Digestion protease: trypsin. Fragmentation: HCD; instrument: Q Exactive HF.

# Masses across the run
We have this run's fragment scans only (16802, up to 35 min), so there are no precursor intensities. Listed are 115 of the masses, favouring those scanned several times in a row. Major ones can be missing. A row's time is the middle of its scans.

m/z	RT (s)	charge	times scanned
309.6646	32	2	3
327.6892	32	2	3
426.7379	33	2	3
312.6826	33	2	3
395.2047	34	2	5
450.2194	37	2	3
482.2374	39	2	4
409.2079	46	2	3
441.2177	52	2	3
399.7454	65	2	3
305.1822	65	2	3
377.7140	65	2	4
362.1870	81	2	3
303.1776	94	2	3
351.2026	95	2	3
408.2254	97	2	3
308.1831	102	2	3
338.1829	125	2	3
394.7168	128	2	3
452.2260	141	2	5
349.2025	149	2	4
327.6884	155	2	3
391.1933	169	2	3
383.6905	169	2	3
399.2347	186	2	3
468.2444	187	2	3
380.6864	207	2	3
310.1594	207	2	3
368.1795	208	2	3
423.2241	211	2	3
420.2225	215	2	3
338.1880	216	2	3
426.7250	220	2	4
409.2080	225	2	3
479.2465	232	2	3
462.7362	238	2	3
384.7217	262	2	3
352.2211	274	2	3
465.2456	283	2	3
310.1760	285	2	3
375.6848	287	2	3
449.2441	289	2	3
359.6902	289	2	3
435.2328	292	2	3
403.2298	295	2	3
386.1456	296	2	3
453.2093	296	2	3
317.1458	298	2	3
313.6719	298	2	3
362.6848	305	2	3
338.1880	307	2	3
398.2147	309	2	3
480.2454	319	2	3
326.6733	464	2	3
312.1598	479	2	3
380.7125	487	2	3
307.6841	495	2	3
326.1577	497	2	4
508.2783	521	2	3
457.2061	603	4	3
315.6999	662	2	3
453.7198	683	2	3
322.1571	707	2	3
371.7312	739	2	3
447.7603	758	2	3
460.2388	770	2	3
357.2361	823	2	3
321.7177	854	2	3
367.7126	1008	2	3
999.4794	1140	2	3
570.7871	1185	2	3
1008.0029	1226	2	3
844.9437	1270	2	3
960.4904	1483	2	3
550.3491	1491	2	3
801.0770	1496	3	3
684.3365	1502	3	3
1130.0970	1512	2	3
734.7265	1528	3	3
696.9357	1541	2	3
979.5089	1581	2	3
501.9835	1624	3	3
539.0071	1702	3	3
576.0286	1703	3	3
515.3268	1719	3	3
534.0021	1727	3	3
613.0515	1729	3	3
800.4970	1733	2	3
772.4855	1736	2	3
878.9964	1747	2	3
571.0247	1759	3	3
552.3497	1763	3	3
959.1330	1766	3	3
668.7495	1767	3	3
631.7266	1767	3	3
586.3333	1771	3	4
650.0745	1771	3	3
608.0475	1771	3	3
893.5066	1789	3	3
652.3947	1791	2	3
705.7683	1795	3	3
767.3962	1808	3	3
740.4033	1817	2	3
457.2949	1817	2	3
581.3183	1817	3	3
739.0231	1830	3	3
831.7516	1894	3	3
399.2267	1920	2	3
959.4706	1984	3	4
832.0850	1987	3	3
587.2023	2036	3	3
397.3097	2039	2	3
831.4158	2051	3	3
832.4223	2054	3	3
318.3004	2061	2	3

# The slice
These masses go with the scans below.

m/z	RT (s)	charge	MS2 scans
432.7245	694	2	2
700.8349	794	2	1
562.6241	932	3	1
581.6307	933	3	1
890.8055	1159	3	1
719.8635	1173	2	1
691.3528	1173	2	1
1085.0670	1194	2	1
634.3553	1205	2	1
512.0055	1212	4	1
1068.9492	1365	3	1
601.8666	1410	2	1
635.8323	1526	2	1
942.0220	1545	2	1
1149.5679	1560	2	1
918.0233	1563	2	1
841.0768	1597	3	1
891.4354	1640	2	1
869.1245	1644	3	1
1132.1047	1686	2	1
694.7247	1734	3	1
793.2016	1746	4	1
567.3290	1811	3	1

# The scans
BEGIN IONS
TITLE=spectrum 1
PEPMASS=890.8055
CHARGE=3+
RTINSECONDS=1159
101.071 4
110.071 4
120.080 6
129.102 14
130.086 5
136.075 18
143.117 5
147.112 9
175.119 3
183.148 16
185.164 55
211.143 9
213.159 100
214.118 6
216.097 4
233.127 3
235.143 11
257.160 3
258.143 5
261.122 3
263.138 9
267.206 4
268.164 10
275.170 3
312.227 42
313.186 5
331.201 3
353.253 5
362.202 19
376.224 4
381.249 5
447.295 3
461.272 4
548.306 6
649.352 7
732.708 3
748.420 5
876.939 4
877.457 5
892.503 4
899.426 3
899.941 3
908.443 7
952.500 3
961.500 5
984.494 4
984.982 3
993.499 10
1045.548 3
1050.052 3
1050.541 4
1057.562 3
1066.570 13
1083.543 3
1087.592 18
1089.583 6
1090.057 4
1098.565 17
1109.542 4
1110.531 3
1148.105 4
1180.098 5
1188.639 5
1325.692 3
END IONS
Labelled peaks: 101.07 immonium Q; 110.07 immonium H; 129.10 y1-H2O; 130.09 y1-NH3; 136.08 immonium Y; 147.11 y1; 183.15 internal-PI-CO; 185.16 a2; 211.14 internal-PI; 213.16 b2; 216.10 internal-SQ; 233.13 internal-YP-CO; 235.14 internal-VY-CO; 257.16 y2-H2O; 258.14 y2-NH3; 261.12 internal-YP; 263.14 internal-VY; 268.16 internal-PIG; 275.17 y2; 312.23 b3; 362.20 y3; 376.22 internal-IVY; 381.25 internal-PIGI; 461.27 y4; 548.31 y5; 649.35 y6; 748.42 y7; 877.46 y8; 899.94 y17-NH3++; 908.44 y17++; 961.50 y19-CH4SO++; 984.49 y19-H2O++; 984.98 y19-NH3++; 993.50 y19++; 1050.05 y20++; 1066.57 y21-CH4SO++; 1087.59 y10; 1090.06 y21-NH3++; 1098.57 y21++; 1148.11 y22-CH4SO++; 1180.10 y22++; 1188.64 y11; 1325.69 y12
Possible peptides:
* VIVYPIGIGQTGM(+15.99)HTPLEVTSVSQK (confident, 99%)

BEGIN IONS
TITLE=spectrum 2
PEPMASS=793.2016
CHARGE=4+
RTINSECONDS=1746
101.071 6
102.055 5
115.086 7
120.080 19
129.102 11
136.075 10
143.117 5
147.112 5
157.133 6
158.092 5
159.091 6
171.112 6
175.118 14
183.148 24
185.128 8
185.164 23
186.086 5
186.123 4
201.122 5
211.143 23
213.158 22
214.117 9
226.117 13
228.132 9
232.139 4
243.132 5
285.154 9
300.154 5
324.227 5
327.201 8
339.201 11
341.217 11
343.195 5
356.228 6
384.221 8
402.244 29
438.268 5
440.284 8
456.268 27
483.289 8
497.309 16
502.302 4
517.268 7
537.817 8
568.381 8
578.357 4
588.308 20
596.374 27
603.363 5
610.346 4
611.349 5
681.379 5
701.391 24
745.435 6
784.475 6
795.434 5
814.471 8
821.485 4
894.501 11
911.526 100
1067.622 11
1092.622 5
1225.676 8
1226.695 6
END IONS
Labelled peaks: 101.07 immonium Q; 102.06 immonium E; 143.12 internal-VA-CO; 157.13 internal-AI-CO; 158.09 y1-NH3; 171.11 internal-VA; 175.12 y1; 183.15 internal-PL-CO; 185.13 internal-AI; 185.16 a2; 186.09 internal-AN; 186.12 internal-NV-CO; 201.12 internal-IS; 211.14 internal-PL; 213.16 b2; 214.12 internal-NV; 226.12 internal-PQ; 228.13 internal-VAG; 243.13 internal-LE; 285.15 internal-ANV; 300.15 internal-LEG; 324.23 internal-PLI; 327.20 internal-VAGV; 339.20 internal-PQI; 341.22 b4; 343.20 internal-SAIA; 402.24 y4; 438.27 internal-VPQI; 440.28 b5; 456.27 y9++; 497.31 b6; 517.27 y5; 568.38 a7; 578.36 b7-H2O; 588.31 y6; 596.37 b7; 701.39 y7; 814.47 y8; 821.49 b9; 894.50 y9-NH3; 911.53 y9; 1067.62 y11; 1225.68 y13
Possible peptides:
* IVAGVGVPQISAIANVAAALEGTGVPLIADGGIR (probable, 90%)

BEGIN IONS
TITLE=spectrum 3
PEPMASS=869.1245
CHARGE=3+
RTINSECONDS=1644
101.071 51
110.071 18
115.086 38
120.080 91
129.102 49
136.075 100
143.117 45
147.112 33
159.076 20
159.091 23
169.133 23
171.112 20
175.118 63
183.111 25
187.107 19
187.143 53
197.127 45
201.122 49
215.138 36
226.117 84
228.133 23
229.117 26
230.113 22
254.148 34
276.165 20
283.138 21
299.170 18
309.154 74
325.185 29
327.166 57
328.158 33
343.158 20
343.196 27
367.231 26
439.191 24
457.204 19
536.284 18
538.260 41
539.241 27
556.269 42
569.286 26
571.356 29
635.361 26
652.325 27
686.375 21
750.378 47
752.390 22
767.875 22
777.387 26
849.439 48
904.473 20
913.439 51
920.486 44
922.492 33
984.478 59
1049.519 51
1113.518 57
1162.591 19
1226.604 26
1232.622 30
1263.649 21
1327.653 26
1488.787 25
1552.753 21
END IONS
Labelled peaks: 101.07 immonium Q; 136.08 immonium Y; 175.12 y1; 201.12 a2; 229.12 b2; 276.17 y2; 309.15 internal-PQT-H2O; 325.19 internal-QTL-H2O; 327.17 internal-PQT; 328.16 internal-VNN; 343.16 b3; 343.20 internal-QTL; 439.19 b4-H2O; 457.20 b4; 536.28 y4; 538.26 b5-H2O; 539.24 b5-NH3; 556.27 b5; 571.36 y5-CH4SO; 652.33 b6-NH3; 686.38 y6-CH4SO; 750.38 y6; 767.88 y13-H2O++; 849.44 y7-CH4SO; 913.44 y7; 922.49 b9-H2O; 984.48 y8; 1049.52 y9-CH4SO; 1113.52 y9; 1226.60 y10; 1263.65 y11-CH4SO; 1327.65 y11; 1552.75 y13
Possible peptides:
* EVNNVLGLTLPQTLEAYDVM(+15.99)LTR (confident, 99%)

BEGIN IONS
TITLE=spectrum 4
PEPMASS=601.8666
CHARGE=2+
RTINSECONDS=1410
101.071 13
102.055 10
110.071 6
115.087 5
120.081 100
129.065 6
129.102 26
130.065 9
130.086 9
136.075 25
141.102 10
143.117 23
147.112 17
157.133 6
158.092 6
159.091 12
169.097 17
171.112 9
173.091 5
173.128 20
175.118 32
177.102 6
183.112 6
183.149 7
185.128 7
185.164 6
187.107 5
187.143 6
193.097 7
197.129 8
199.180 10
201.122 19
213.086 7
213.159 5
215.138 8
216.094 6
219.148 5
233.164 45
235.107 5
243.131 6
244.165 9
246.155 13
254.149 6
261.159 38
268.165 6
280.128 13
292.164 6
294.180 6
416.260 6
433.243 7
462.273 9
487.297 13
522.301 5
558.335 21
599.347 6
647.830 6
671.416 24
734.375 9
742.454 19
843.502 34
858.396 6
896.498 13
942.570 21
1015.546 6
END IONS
Labelled peaks: 120.08 immonium F; 143.12 internal-AV-CO; 157.13 internal-AL-CO; 158.09 y1-NH3; 171.11 internal-AV; 173.09 internal-TA; 173.13 internal-VT-CO; 175.12 y1; 183.11 internal-VT-H2O; 185.13 internal-AL; 201.12 internal-VT; 233.16 a2; 246.16 y2; 261.16 b2; 416.26 y4; 487.30 y5; 558.34 y6; 671.42 y7; 742.45 y8; 843.50 y9; 942.57 y10
Possible peptides:
* LFVTALAAAVAR (confident, 99%)

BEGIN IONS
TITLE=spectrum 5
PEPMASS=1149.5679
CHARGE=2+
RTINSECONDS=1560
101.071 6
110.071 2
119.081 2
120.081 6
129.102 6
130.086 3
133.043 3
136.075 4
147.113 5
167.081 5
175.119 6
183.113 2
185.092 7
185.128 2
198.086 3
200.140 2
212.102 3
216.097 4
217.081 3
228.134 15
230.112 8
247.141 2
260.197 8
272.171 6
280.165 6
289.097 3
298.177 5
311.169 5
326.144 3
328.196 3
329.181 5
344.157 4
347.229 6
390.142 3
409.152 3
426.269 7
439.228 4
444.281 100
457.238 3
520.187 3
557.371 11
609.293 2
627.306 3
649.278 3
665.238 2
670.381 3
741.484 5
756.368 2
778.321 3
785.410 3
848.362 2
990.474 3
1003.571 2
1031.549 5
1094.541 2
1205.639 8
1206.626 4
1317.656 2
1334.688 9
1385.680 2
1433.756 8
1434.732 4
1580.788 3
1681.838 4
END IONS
Labelled peaks: 101.07 immonium Q; 120.08 immonium F; 129.10 y1-H2O; 130.09 y1-NH3; 133.04 immonium C(cam); 147.11 y1; 167.08 internal-PS-H2O; 185.09 internal-PS; 185.13 internal-AL; 198.09 internal-NT-H2O; 200.14 a2; 212.10 internal-TQ-H2O; 216.10 internal-NT; 217.08 internal-ES; 228.13 b2; 230.11 internal-TQ; 260.20 y2; 280.17 internal-IPS-H2O; 289.10 internal-QC(+57.02); 298.18 internal-IPS; 311.17 b3-H2O; 326.14 internal-NTQ-H2O; 329.18 b3; 344.16 internal-NTQ; 347.23 y3; 390.14 internal-TQC(+57.02); 409.15 internal-C(+57.02)TF; 426.27 y4-H2O; 439.23 b4-H2O; 444.28 y4; 457.24 b4; 557.37 y5; 741.48 y7; 848.36 b7-NH3; 1003.57 y9; 1205.64 y11; 1317.66 y12-NH3; 1334.69 y12; 1433.76 y13; 1681.84 y15
Possible peptides:
* INTQC(+57.02)TFVESDFDALIPSLK (confident, 99%)

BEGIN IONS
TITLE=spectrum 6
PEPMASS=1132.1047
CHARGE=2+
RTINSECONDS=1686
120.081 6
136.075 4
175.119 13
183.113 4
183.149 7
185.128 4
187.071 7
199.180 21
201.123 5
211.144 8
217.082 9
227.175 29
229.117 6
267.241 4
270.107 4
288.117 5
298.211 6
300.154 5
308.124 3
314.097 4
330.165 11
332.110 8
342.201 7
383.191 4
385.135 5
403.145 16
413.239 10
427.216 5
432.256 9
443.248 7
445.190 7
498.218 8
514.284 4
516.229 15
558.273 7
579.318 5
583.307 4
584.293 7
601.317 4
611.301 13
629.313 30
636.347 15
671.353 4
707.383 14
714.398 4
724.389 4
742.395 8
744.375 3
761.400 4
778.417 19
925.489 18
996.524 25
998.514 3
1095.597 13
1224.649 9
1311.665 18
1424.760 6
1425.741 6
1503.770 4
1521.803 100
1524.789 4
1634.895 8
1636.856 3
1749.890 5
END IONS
Labelled peaks: 120.08 immonium F; 175.12 y1; 183.11 internal-LS-H2O; 183.15 internal-LP-CO; 185.13 internal-LA; 187.07 internal-AD; 199.18 a2; 201.12 internal-LS; 211.14 internal-LP; 217.08 internal-DT; 227.18 b2; 229.12 internal-DL; 270.11 internal-ADT-H2O; 288.12 internal-ADT; 298.21 b3; 300.15 internal-LAD; 314.10 internal-DTD-H2O; 330.17 internal-TDL; 332.11 internal-DTD; 403.15 internal-ADTD; 413.24 b4; 427.22 internal-TDLP; 432.26 y4; 445.19 internal-DTDL; 514.28 b5; 579.32 y5; 601.32 a6; 611.30 b6-H2O; 629.31 b6; 636.35 y6; 707.38 y7; 714.40 a7; 724.39 b7-H2O; 742.40 b7; 761.40 y15++; 778.42 y8; 925.49 y9; 996.52 y10; 1095.60 y11; 1224.65 y12; 1311.67 y13; 1424.76 y14; 1521.80 y15; 1634.90 y16; 1749.89 y17
Possible peptides:
* LLADTDLPLSEVAFAAGFGSLR (confident, 99%)

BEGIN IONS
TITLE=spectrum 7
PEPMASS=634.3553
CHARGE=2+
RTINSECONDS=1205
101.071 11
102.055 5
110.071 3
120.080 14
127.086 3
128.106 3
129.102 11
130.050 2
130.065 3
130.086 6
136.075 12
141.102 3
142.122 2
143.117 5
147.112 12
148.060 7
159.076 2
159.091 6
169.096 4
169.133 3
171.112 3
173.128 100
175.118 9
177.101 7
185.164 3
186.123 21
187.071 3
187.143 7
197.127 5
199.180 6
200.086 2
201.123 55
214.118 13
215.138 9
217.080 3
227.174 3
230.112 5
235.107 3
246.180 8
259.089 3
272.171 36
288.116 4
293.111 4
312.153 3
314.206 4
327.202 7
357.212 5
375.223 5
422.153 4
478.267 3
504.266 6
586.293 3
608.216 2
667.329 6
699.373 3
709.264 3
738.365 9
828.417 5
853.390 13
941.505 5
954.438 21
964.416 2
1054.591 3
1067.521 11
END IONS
Labelled peaks: 101.07 immonium Q; 102.06 immonium E; 175.12 y1; 186.12 a2; 214.12 b2; 272.17 y2; 327.20 b3; 586.29 y5; 699.37 y6; 828.42 y7; 941.51 y8; 1054.59 y9
Possible peptides:
* NVLLELAQDPR (confident, 99%)

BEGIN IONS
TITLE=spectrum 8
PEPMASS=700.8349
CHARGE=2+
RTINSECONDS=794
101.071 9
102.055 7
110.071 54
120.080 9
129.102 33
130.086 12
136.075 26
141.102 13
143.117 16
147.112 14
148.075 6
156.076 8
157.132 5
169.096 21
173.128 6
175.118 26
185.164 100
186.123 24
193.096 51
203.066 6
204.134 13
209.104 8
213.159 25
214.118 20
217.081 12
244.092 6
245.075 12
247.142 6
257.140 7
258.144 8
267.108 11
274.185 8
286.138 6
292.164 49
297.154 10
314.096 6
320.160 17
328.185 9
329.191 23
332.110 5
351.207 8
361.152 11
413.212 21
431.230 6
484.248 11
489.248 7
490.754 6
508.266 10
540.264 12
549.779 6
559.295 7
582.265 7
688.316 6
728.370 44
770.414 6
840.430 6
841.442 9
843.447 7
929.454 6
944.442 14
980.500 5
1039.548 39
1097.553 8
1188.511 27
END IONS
Labelled peaks: 102.06 immonium E; 110.07 immonium H; 120.08 immonium F; 129.10 y1-H2O; 130.09 y1-NH3; 147.11 y1; 185.16 a2; 213.16 b2; 258.14 y2-H2O; 314.10 internal-DES-H2O; 328.19 b3; 332.11 internal-DES; 413.21 y3; 484.25 y4; 582.27 internal-PFAHE; 728.37 y6; 944.44 y8; 1188.51 y10
Possible peptides:
* LVDESEPFAHEK (confident, 99%)

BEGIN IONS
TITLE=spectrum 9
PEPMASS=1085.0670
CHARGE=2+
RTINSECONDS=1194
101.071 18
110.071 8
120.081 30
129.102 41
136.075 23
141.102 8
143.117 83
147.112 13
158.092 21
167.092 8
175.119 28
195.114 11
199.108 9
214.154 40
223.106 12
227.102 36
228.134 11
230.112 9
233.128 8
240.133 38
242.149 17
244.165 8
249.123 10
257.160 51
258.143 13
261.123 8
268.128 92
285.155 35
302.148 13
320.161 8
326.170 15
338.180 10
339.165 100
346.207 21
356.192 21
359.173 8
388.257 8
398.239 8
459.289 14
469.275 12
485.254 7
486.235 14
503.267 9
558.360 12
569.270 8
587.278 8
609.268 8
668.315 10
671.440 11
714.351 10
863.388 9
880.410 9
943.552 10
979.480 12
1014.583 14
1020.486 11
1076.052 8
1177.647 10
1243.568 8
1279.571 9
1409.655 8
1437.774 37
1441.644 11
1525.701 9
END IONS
Labelled peaks: -
Possible peptides: unassigned

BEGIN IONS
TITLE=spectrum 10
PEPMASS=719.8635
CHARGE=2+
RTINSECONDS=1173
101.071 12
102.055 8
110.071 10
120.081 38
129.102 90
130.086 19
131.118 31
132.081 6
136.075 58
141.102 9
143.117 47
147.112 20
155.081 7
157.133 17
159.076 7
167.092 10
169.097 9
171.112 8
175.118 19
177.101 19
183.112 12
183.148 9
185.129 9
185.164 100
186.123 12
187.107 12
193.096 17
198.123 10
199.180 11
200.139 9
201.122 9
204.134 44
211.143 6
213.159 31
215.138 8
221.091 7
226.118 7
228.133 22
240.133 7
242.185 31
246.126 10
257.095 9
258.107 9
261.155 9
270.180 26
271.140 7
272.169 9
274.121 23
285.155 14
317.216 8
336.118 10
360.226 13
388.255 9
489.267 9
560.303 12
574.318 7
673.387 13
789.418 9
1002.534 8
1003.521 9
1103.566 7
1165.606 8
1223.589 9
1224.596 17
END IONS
Labelled peaks: 102.06 immonium E; 136.08 immonium Y; 186.12 y1-H2O; 187.11 y1-NH3; 204.13 y1; 246.13 a2; 274.12 b2; 360.23 y3; 489.27 y4; 560.30 y5; 673.39 y6; 1165.61 y10
Possible peptides:
* LC(+57.02)YDTLLAEGVK(+57.02) (unlikely, 30%)
* LC(+57.02)YDTLLAE(+57.02)GVK (unlikely, 20%)
* something else (possible, 50%)

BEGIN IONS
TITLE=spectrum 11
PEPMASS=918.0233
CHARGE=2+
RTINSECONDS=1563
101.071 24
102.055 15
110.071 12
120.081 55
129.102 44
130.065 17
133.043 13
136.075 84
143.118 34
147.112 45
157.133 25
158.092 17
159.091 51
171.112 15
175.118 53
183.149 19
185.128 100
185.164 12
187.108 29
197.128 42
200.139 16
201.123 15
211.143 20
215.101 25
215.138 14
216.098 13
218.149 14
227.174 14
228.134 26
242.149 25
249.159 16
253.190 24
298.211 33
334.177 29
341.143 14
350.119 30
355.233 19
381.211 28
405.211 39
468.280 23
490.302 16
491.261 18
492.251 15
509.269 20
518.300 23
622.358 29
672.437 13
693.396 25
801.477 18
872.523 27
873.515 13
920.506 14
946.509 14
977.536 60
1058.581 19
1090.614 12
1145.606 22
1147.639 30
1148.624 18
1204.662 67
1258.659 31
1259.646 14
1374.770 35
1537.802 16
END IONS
Labelled peaks: 101.07 immonium Q; 129.10 y1-H2O; 136.08 immonium Y; 147.11 y1; 157.13 a2; 185.13 b2; 200.14 y2-H2O; 201.12 y2-NH3; 218.15 y2; 228.13 internal-GLG; 298.21 b3; 334.18 internal-IYG; 381.21 y3; 405.21 internal-LQY; 490.30 a5; 491.26 y4-H2O; 509.27 y4; 518.30 b5; 622.36 y5; 693.40 y6; 977.54 y9; 1090.61 y10; 1147.64 y11; 1204.66 y12; 1374.77 y14
Possible peptides:
* IAIYGLGGLGNLALQYAK (confident, 99%)

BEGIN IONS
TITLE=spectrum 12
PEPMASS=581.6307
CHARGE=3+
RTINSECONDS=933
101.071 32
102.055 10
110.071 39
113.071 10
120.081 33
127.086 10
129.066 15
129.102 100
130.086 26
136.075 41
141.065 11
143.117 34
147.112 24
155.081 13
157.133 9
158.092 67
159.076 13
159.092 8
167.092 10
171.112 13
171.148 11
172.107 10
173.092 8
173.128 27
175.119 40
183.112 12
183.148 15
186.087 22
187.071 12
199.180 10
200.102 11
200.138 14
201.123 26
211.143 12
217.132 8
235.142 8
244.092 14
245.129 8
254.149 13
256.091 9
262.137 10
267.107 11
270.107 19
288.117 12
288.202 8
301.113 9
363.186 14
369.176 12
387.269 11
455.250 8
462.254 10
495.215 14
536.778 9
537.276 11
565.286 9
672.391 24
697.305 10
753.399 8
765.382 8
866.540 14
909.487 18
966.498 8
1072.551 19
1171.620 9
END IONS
Labelled peaks: -
Possible peptides: no reliable match

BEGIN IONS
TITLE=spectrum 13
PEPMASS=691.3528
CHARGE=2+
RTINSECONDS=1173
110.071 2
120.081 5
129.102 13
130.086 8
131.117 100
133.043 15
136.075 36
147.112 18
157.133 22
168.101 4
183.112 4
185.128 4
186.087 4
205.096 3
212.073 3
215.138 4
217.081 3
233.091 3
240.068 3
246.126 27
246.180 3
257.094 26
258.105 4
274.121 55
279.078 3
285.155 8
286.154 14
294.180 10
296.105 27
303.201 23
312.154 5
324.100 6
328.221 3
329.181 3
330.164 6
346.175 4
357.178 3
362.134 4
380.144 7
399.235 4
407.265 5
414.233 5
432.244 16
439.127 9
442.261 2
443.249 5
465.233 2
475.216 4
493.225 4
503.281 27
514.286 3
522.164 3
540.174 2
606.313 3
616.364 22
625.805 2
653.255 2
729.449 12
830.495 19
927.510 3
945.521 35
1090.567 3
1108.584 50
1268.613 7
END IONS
Labelled peaks: 129.10 y1-H2O; 130.09 y1-NH3; 133.04 immonium C(cam); 136.08 immonium Y; 147.11 y1; 157.13 internal-LA-CO; 185.13 internal-LA; 215.14 internal-TL; 217.08 internal-DT; 246.13 a2; 246.18 y2; 274.12 b2; 296.11 internal-C(+57.02)Y-CO; 303.20 y3; 312.15 internal-DTL-H2O; 324.10 internal-C(+57.02)Y; 328.22 internal-TLL; 330.16 internal-DTL; 357.18 internal-AEGV; 362.13 internal-YDT-H2O; 380.14 internal-YDT; 414.23 y4-H2O; 432.24 y4; 439.13 internal-C(+57.02)YD; 443.25 internal-DTLL; 493.23 internal-YDTL; 503.28 y5; 540.17 internal-C(+57.02)YDT; 616.36 y6; 625.81 y11-H2O++; 653.26 b5; 729.45 y7; 830.50 y8; 927.51 y9-H2O; 945.52 y9; 1090.57 y10-H2O; 1108.58 y10; 1268.61 y11
Possible peptides:
* LC(+57.02)YDTLLAEGVK (confident, 99%)

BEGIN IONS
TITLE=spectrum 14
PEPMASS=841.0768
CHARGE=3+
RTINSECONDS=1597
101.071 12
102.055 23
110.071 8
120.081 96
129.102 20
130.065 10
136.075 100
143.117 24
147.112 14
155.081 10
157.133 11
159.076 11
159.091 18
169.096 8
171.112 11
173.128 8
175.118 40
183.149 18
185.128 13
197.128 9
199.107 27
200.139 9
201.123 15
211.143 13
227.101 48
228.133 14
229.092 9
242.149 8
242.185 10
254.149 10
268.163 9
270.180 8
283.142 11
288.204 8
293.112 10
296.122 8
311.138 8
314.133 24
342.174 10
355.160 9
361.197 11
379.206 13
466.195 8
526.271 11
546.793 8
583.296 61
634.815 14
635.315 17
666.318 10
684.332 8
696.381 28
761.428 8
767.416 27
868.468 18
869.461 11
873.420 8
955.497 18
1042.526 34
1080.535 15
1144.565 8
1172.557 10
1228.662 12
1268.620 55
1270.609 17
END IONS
Labelled peaks: 102.06 immonium E; 120.08 immonium F; 136.08 immonium Y; 143.12 internal-LG-CO; 157.13 internal-AL-CO; 159.08 internal-AS; 171.11 internal-LG; 173.13 a2; 175.12 y1; 185.13 internal-AL; 199.11 internal-EP-CO; 200.14 internal-LN-CO; 201.12 b2; 227.10 internal-EP; 228.13 internal-LN; 242.15 internal-ALG; 283.14 internal-FY-CO; 293.11 internal-YE; 296.12 internal-PES-H2O; 311.14 internal-FY; 314.13 internal-PES; 361.20 y3-H2O; 379.21 y3; 526.27 y4; 583.30 y5; 634.82 y12++; 635.32 y12++ isotope; 696.38 y6; 767.42 y7; 868.47 y8; 955.50 y9; 1042.53 y10; 1268.62 y12
Possible peptides:
* LSLNDASLFYEPESSTALGFGFR (confident, 99%)

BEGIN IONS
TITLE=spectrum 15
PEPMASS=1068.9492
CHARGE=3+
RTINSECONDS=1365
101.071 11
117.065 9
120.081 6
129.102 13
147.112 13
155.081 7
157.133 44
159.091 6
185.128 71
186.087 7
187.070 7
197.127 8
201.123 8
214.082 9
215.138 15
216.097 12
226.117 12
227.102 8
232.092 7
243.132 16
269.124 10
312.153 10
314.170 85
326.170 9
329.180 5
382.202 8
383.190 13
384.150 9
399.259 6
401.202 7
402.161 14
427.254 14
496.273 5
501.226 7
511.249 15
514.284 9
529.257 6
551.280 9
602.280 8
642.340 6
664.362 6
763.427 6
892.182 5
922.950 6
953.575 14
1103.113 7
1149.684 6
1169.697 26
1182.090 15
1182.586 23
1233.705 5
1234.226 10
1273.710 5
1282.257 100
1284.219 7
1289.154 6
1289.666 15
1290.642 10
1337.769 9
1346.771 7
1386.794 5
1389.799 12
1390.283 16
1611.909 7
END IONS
Labelled peaks: 101.07 immonium Q; 129.10 y1-H2O; 147.11 y1; 155.08 internal-PG; 157.13 a2; 185.13 b2; 186.09 internal-GQ; 197.13 internal-PV; 201.12 internal-IS; 215.14 internal-IE-CO; 216.10 internal-SQ; 226.12 internal-QP; 227.10 internal-PE; 243.13 internal-IE; 314.17 b3; 326.17 internal-PEV; 329.18 internal-ISQ; 399.26 a4; 427.25 b4; 496.27 b5-H2O; 514.28 b5; 551.28 internal-PGAPEV; 642.34 b6; 953.58 y9; 1149.68 y11; 1169.70 y22++; 1233.71 y24++; 1282.26 y25++; 1337.77 y26-NH3++; 1389.80 y27++
Possible peptides:
* AIEISQPGAPEVLVVAERPVPVPQAGQLLVK (probable, 90%)

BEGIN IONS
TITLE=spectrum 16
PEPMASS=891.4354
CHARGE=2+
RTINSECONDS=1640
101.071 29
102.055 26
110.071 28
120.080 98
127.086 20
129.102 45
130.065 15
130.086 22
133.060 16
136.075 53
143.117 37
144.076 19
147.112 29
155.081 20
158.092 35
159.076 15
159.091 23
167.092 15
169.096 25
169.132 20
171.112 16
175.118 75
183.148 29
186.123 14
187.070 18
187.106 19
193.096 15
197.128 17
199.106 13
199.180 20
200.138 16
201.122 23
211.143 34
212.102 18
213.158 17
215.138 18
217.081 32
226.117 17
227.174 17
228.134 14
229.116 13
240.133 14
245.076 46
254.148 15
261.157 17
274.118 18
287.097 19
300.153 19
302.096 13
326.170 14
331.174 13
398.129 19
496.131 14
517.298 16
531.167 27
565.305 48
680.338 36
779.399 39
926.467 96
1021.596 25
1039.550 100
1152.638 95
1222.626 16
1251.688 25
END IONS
Labelled peaks: 102.06 immonium E; 120.08 immonium F; 136.08 immonium Y; 158.09 y1-NH3; 159.08 internal-EG-CO; 175.12 y1; 187.07 internal-EG; 199.18 internal-LL-CO; 200.14 internal-NI-CO; 213.16 internal-VL; 217.08 a2; 227.17 internal-LL; 228.13 internal-NI; 245.08 b2; 261.16 internal-LF; 287.10 internal-GND; 302.10 b3; 398.13 b4-H2O; 531.17 b5; 565.31 y4; 680.34 y5; 779.40 y6; 926.47 y7; 1039.55 y8; 1152.64 y9
Possible peptides:
* DEGNDVLLFVDNIYR (confident, 99%)

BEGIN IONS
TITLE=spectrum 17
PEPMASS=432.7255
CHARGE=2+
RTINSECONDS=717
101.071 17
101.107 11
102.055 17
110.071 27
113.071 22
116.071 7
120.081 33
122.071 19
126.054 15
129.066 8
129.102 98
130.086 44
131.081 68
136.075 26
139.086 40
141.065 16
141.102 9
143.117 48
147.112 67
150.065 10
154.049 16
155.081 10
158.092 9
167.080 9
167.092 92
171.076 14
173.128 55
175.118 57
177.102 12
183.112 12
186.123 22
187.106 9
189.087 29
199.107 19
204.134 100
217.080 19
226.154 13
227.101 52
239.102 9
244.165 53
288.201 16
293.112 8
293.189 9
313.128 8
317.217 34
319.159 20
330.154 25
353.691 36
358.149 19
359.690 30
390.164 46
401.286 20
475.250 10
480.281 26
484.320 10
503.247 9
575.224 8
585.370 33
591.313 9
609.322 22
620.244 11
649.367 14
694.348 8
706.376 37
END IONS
Labelled peaks: 101.11 immonium K; 102.06 immonium E; 129.10 y1-H2O; 130.09 y1-NH3; 131.08 a1; 136.08 immonium Y; 147.11 y1; 186.12 y2-H2O; 187.11 y2-NH3; 204.13 y2; 317.22 y3; 353.69 y6++; 390.16 internal-PEY; 480.28 y4; 503.25 internal-PEYL; 591.31 y5-H2O; 609.32 y5; 706.38 y6
Possible peptides:
* (+57.02)-TPEYLGK (probable, 90%)

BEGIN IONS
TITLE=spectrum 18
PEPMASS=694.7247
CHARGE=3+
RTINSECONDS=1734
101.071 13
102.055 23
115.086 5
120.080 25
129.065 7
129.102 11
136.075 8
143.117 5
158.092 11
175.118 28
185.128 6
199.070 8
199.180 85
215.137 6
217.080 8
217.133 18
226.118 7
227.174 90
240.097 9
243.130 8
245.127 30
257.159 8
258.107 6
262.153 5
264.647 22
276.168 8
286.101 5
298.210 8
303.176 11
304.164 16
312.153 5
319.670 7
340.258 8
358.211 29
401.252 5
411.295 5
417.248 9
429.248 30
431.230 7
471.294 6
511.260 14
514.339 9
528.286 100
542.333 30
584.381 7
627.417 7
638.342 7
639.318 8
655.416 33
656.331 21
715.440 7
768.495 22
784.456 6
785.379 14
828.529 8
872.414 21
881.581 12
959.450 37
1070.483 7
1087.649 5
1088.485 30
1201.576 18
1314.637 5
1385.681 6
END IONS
Labelled peaks: 101.07 immonium Q; 102.06 immonium E; 120.08 immonium F; 158.09 y1-NH3; 175.12 y1; 185.13 internal-LA; 199.07 internal-ES-H2O; 199.18 a2; 215.14 internal-LE-CO; 217.08 internal-ES; 217.13 internal-PF-CO; 226.12 internal-QP; 227.17 b2; 240.10 internal-EQ-H2O; 243.13 internal-LE; 245.13 internal-PF; 258.11 internal-EQ; 264.65 y4++; 298.21 internal-LAL; 303.18 y2; 340.26 b3; 358.21 internal-LPF; 411.30 internal-LALL; 429.25 internal-PFLA; 431.23 y3; 471.29 internal-LLPF; 511.26 y4-NH3; 528.29 y4; 542.33 internal-PFLAL; 584.38 b5; 639.32 y5-NH3; 655.42 internal-PFLALL; 768.50 b7; 785.38 y6; 872.41 y7; 881.58 b8; 959.45 y8; 1070.48 y9-H2O; 1088.49 y9; 1201.58 y10
Possible peptides:
* LLLPFLALLESSEQPQQR (confident, 99%)

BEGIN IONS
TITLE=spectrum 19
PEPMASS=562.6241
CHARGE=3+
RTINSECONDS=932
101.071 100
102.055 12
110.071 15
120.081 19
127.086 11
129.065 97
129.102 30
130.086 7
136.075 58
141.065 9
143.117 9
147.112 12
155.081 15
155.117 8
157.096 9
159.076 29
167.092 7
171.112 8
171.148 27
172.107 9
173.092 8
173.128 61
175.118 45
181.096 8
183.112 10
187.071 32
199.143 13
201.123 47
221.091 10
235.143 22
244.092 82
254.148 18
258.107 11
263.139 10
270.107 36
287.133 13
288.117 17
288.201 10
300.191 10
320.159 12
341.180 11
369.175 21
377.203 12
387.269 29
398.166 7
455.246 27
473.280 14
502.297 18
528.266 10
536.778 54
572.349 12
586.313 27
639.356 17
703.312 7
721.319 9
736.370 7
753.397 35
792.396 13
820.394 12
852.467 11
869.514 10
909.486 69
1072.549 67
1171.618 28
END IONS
Labelled peaks: 101.07 a2; 110.07 immonium H; 129.07 b2; 129.10 internal-GV-CO; 136.08 immonium Y; 155.08 internal-AT-H2O; 157.10 internal-GV; 159.08 internal-AD-CO; 171.15 internal-VV-CO; 173.09 internal-AT; 173.13 internal-TV-CO; 175.12 y1; 183.11 internal-TV-H2O; 187.07 internal-AD; 199.14 internal-VV; 201.12 internal-TV; 221.09 internal-YG; 235.14 internal-VY-CO; 244.09 b3; 258.11 internal-ADA; 263.14 internal-VY; 270.11 internal-DAT-H2O; 288.12 internal-DAT; 288.20 y2; 300.19 internal-TVV; 320.16 internal-VYG; 377.20 y6++; 387.27 y3; 398.17 b5-H2O; 455.25 y8++; 502.30 y4; 528.27 y9-NH3++; 536.78 y9++; 586.31 y10++; 639.36 y5; 736.37 y6-NH3; 753.40 y6; 852.47 y7; 909.49 y8; 1072.55 y9; 1171.62 y10
Possible peptides:
* GADATVVYGVNHDVLR (confident, 99%)

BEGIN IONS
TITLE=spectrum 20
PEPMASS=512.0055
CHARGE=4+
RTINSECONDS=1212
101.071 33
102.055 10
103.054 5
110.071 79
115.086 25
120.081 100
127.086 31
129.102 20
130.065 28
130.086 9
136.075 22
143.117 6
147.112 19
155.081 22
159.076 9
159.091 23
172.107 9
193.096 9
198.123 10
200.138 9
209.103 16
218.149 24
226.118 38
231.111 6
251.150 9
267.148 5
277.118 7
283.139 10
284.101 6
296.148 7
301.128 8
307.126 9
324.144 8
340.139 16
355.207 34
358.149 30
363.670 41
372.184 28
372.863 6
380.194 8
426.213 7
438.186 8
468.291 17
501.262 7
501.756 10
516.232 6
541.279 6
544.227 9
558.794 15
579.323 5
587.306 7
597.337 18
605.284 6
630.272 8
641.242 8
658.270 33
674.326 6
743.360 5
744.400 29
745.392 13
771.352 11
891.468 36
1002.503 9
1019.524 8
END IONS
Labelled peaks: 101.07 immonium Q; 102.06 immonium E; 110.07 immonium H; 120.08 immonium F; 127.09 internal-GP-CO; 129.10 y1-H2O; 130.09 y1-NH3; 136.08 immonium Y; 147.11 y1; 155.08 internal-GP; 159.08 internal-TG; 159.09 immonium W; 193.10 a2; 198.12 internal-PQ-CO; 200.14 y2-H2O; 209.10 internal-HA; 218.15 y2; 226.12 internal-PQ; 251.15 internal-LH; 277.12 internal-FE; 283.14 internal-GPQ; 296.15 internal-HW-CO; 301.13 internal-YH; 324.14 internal-HW; 340.14 b3-H2O; 355.21 y3; 358.15 b3; 372.86 y9+++; 380.19 internal-ELH; 438.19 internal-HWN; 468.29 y4; 501.26 y13+++; 501.76 y8-NH3++; 516.23 a4; 544.23 b4; 558.79 y9++; 579.32 y5-H2O; 587.31 y10++; 597.34 y5; 630.27 a5; 641.24 b5-NH3; 658.27 b5; 743.36 a6; 744.40 y6; 771.35 b6; 891.47 y7; 1002.50 y8-NH3; 1019.52 y8
Possible peptides:
* GYHWNITGPQFFELHAK (confident, 99%)

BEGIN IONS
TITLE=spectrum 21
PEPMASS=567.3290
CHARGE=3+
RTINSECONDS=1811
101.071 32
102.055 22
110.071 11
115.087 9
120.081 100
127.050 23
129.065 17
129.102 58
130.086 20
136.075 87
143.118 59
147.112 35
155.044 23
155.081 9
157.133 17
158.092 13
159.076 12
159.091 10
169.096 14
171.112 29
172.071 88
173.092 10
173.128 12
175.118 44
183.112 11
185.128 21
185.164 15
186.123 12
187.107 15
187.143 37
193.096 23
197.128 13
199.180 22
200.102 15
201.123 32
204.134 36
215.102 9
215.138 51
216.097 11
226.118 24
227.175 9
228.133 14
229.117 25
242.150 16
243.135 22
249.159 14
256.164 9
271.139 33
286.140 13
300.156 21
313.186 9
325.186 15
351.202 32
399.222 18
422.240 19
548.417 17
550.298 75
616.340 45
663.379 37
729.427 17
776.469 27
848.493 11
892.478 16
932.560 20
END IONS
Labelled peaks: 120.08 immonium F; 129.10 y1-H2O; 130.09 y1-NH3; 147.11 y1; 155.04 b2-NH3; 172.07 b2; 186.12 y2-H2O; 187.11 y2-NH3; 200.10 internal-GAA; 204.13 y2; 228.13 internal-AVG; 242.15 internal-IGA; 256.16 internal-VGV; 271.14 b3; 300.16 internal-DLA; 313.19 internal-NVV; 351.20 y3; 399.22 internal-VDLA; 422.24 y4; 550.30 y6; 663.38 y7; 776.47 y8; 932.56 y10
Possible peptides:
* GNVVDLAVGVIIGAAFGK (confident, 99%)

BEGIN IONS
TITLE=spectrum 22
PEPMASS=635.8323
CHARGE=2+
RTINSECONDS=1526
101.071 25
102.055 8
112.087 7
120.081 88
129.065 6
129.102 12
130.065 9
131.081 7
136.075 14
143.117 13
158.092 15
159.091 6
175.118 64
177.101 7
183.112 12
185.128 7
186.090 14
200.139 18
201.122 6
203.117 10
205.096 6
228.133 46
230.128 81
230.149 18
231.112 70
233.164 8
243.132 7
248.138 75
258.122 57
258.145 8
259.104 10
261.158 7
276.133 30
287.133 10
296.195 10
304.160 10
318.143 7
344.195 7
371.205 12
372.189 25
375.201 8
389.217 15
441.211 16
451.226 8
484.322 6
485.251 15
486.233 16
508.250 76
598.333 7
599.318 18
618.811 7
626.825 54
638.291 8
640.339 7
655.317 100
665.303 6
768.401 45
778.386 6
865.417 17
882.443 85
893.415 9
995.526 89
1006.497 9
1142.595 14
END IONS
Labelled peaks: 101.07 a1; 102.06 immonium E; 112.09 immonium R-NH3; 120.08 immonium F; 158.09 y1-NH3; 175.12 y1; 177.10 internal-FG-CO; 200.14 internal-LN-CO; 205.10 internal-FG; 228.13 internal-LN; 233.16 internal-FL-CO; 248.14 a2; 258.12 b2-H2O; 259.10 b2-NH3; 261.16 internal-FL; 276.13 b2; 287.13 y2-NH3; 304.16 y2; 371.21 b3-H2O; 372.19 b3-NH3; 375.20 internal-FLN; 389.22 b3; 451.23 y3; 485.25 b4-H2O; 486.23 b4-NH3; 508.25 y4; 598.33 b5-H2O; 599.32 b5-NH3; 626.83 p-H2O++; 638.29 y5-NH3; 655.32 y5; 768.40 y6; 865.42 y7-NH3; 882.44 y7; 995.53 y8; 1142.60 y9
Possible peptides:
* QFLNLFGFER (confident, 99%)

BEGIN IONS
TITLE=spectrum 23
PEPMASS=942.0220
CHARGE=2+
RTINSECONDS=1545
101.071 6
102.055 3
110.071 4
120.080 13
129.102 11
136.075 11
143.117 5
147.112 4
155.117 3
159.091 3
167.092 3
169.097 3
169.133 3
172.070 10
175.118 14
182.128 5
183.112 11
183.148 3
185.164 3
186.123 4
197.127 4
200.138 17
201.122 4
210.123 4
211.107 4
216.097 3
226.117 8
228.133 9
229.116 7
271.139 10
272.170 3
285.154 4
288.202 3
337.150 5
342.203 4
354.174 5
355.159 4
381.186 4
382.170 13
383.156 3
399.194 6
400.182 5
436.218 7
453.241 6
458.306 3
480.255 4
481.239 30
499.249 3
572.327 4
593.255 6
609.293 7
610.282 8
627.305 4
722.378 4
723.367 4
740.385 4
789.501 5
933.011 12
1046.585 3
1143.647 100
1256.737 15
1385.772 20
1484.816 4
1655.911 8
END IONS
Labelled peaks: 101.07 a1; 102.06 immonium E; 120.08 immonium F; 172.07 internal-GN; 175.12 y1; 200.14 a2; 201.12 internal-VE-CO; 210.12 b2-H2O; 211.11 b2-NH3; 226.12 internal-PQ; 228.13 b2; 229.12 internal-VE; 271.14 internal-VGN; 285.15 b3; 288.20 y2; 337.15 internal-PQE-H2O; 342.20 internal-VEI; 355.16 internal-PQE; 381.19 b4-H2O; 382.17 b4-NH3; 399.19 b4; 400.18 internal-GNVE; 458.31 y4; 480.26 b5-H2O; 481.24 b5-NH3; 572.33 y10++; 609.29 b6-H2O; 610.28 b6-NH3; 627.31 b6; 722.38 b7-H2O; 723.37 b7-NH3; 740.39 b7; 789.50 y7; 933.01 p-H2O++; 1046.59 y9; 1143.65 y10; 1256.74 y11; 1385.77 y12; 1655.91 y15
Possible peptides:
* QVGNVEIPQEAFLAVLR (confident, 99%)

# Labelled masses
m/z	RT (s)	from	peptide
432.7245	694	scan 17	(+57.02)-TPEYLGK
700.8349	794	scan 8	LVDESEPFAHEK
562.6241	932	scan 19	GADATVVYGVNHDVLR
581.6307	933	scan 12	unlabelled
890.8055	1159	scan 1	VIVYPIGIGQTGM(+15.99)HTPLEVTSVSQK
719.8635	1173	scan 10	LC(+57.02)YDTLLAEGVK(+57.02) (only a guess)
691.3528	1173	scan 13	LC(+57.02)YDTLLAEGVK
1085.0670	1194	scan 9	unlabelled
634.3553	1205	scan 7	NVLLELAQDPR
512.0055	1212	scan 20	GYHWNITGPQFFELHAK
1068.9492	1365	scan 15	AIEISQPGAPEVLVVAERPVPVPQAGQLLVK
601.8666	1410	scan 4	LFVTALAAAVAR
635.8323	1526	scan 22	QFLNLFGFER
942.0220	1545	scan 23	QVGNVEIPQEAFLAVLR
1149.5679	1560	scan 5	INTQC(+57.02)TFVESDFDALIPSLK
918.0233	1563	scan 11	IAIYGLGGLGNLALQYAK
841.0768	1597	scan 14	LSLNDASLFYEPESSTALGFGFR
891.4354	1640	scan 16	DEGNDVLLFVDNIYR
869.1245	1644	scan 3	EVNNVLGLTLPQTLEAYDVM(+15.99)LTR
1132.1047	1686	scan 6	LLADTDLPLSEVAFAAGFGSLR
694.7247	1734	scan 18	LLLPFLALLESSEQPQQR
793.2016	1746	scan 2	IVAGVGVPQISAIANVAAALEGTGVPLIADGGIR
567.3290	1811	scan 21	GNVVDLAVGVIIGAAFGK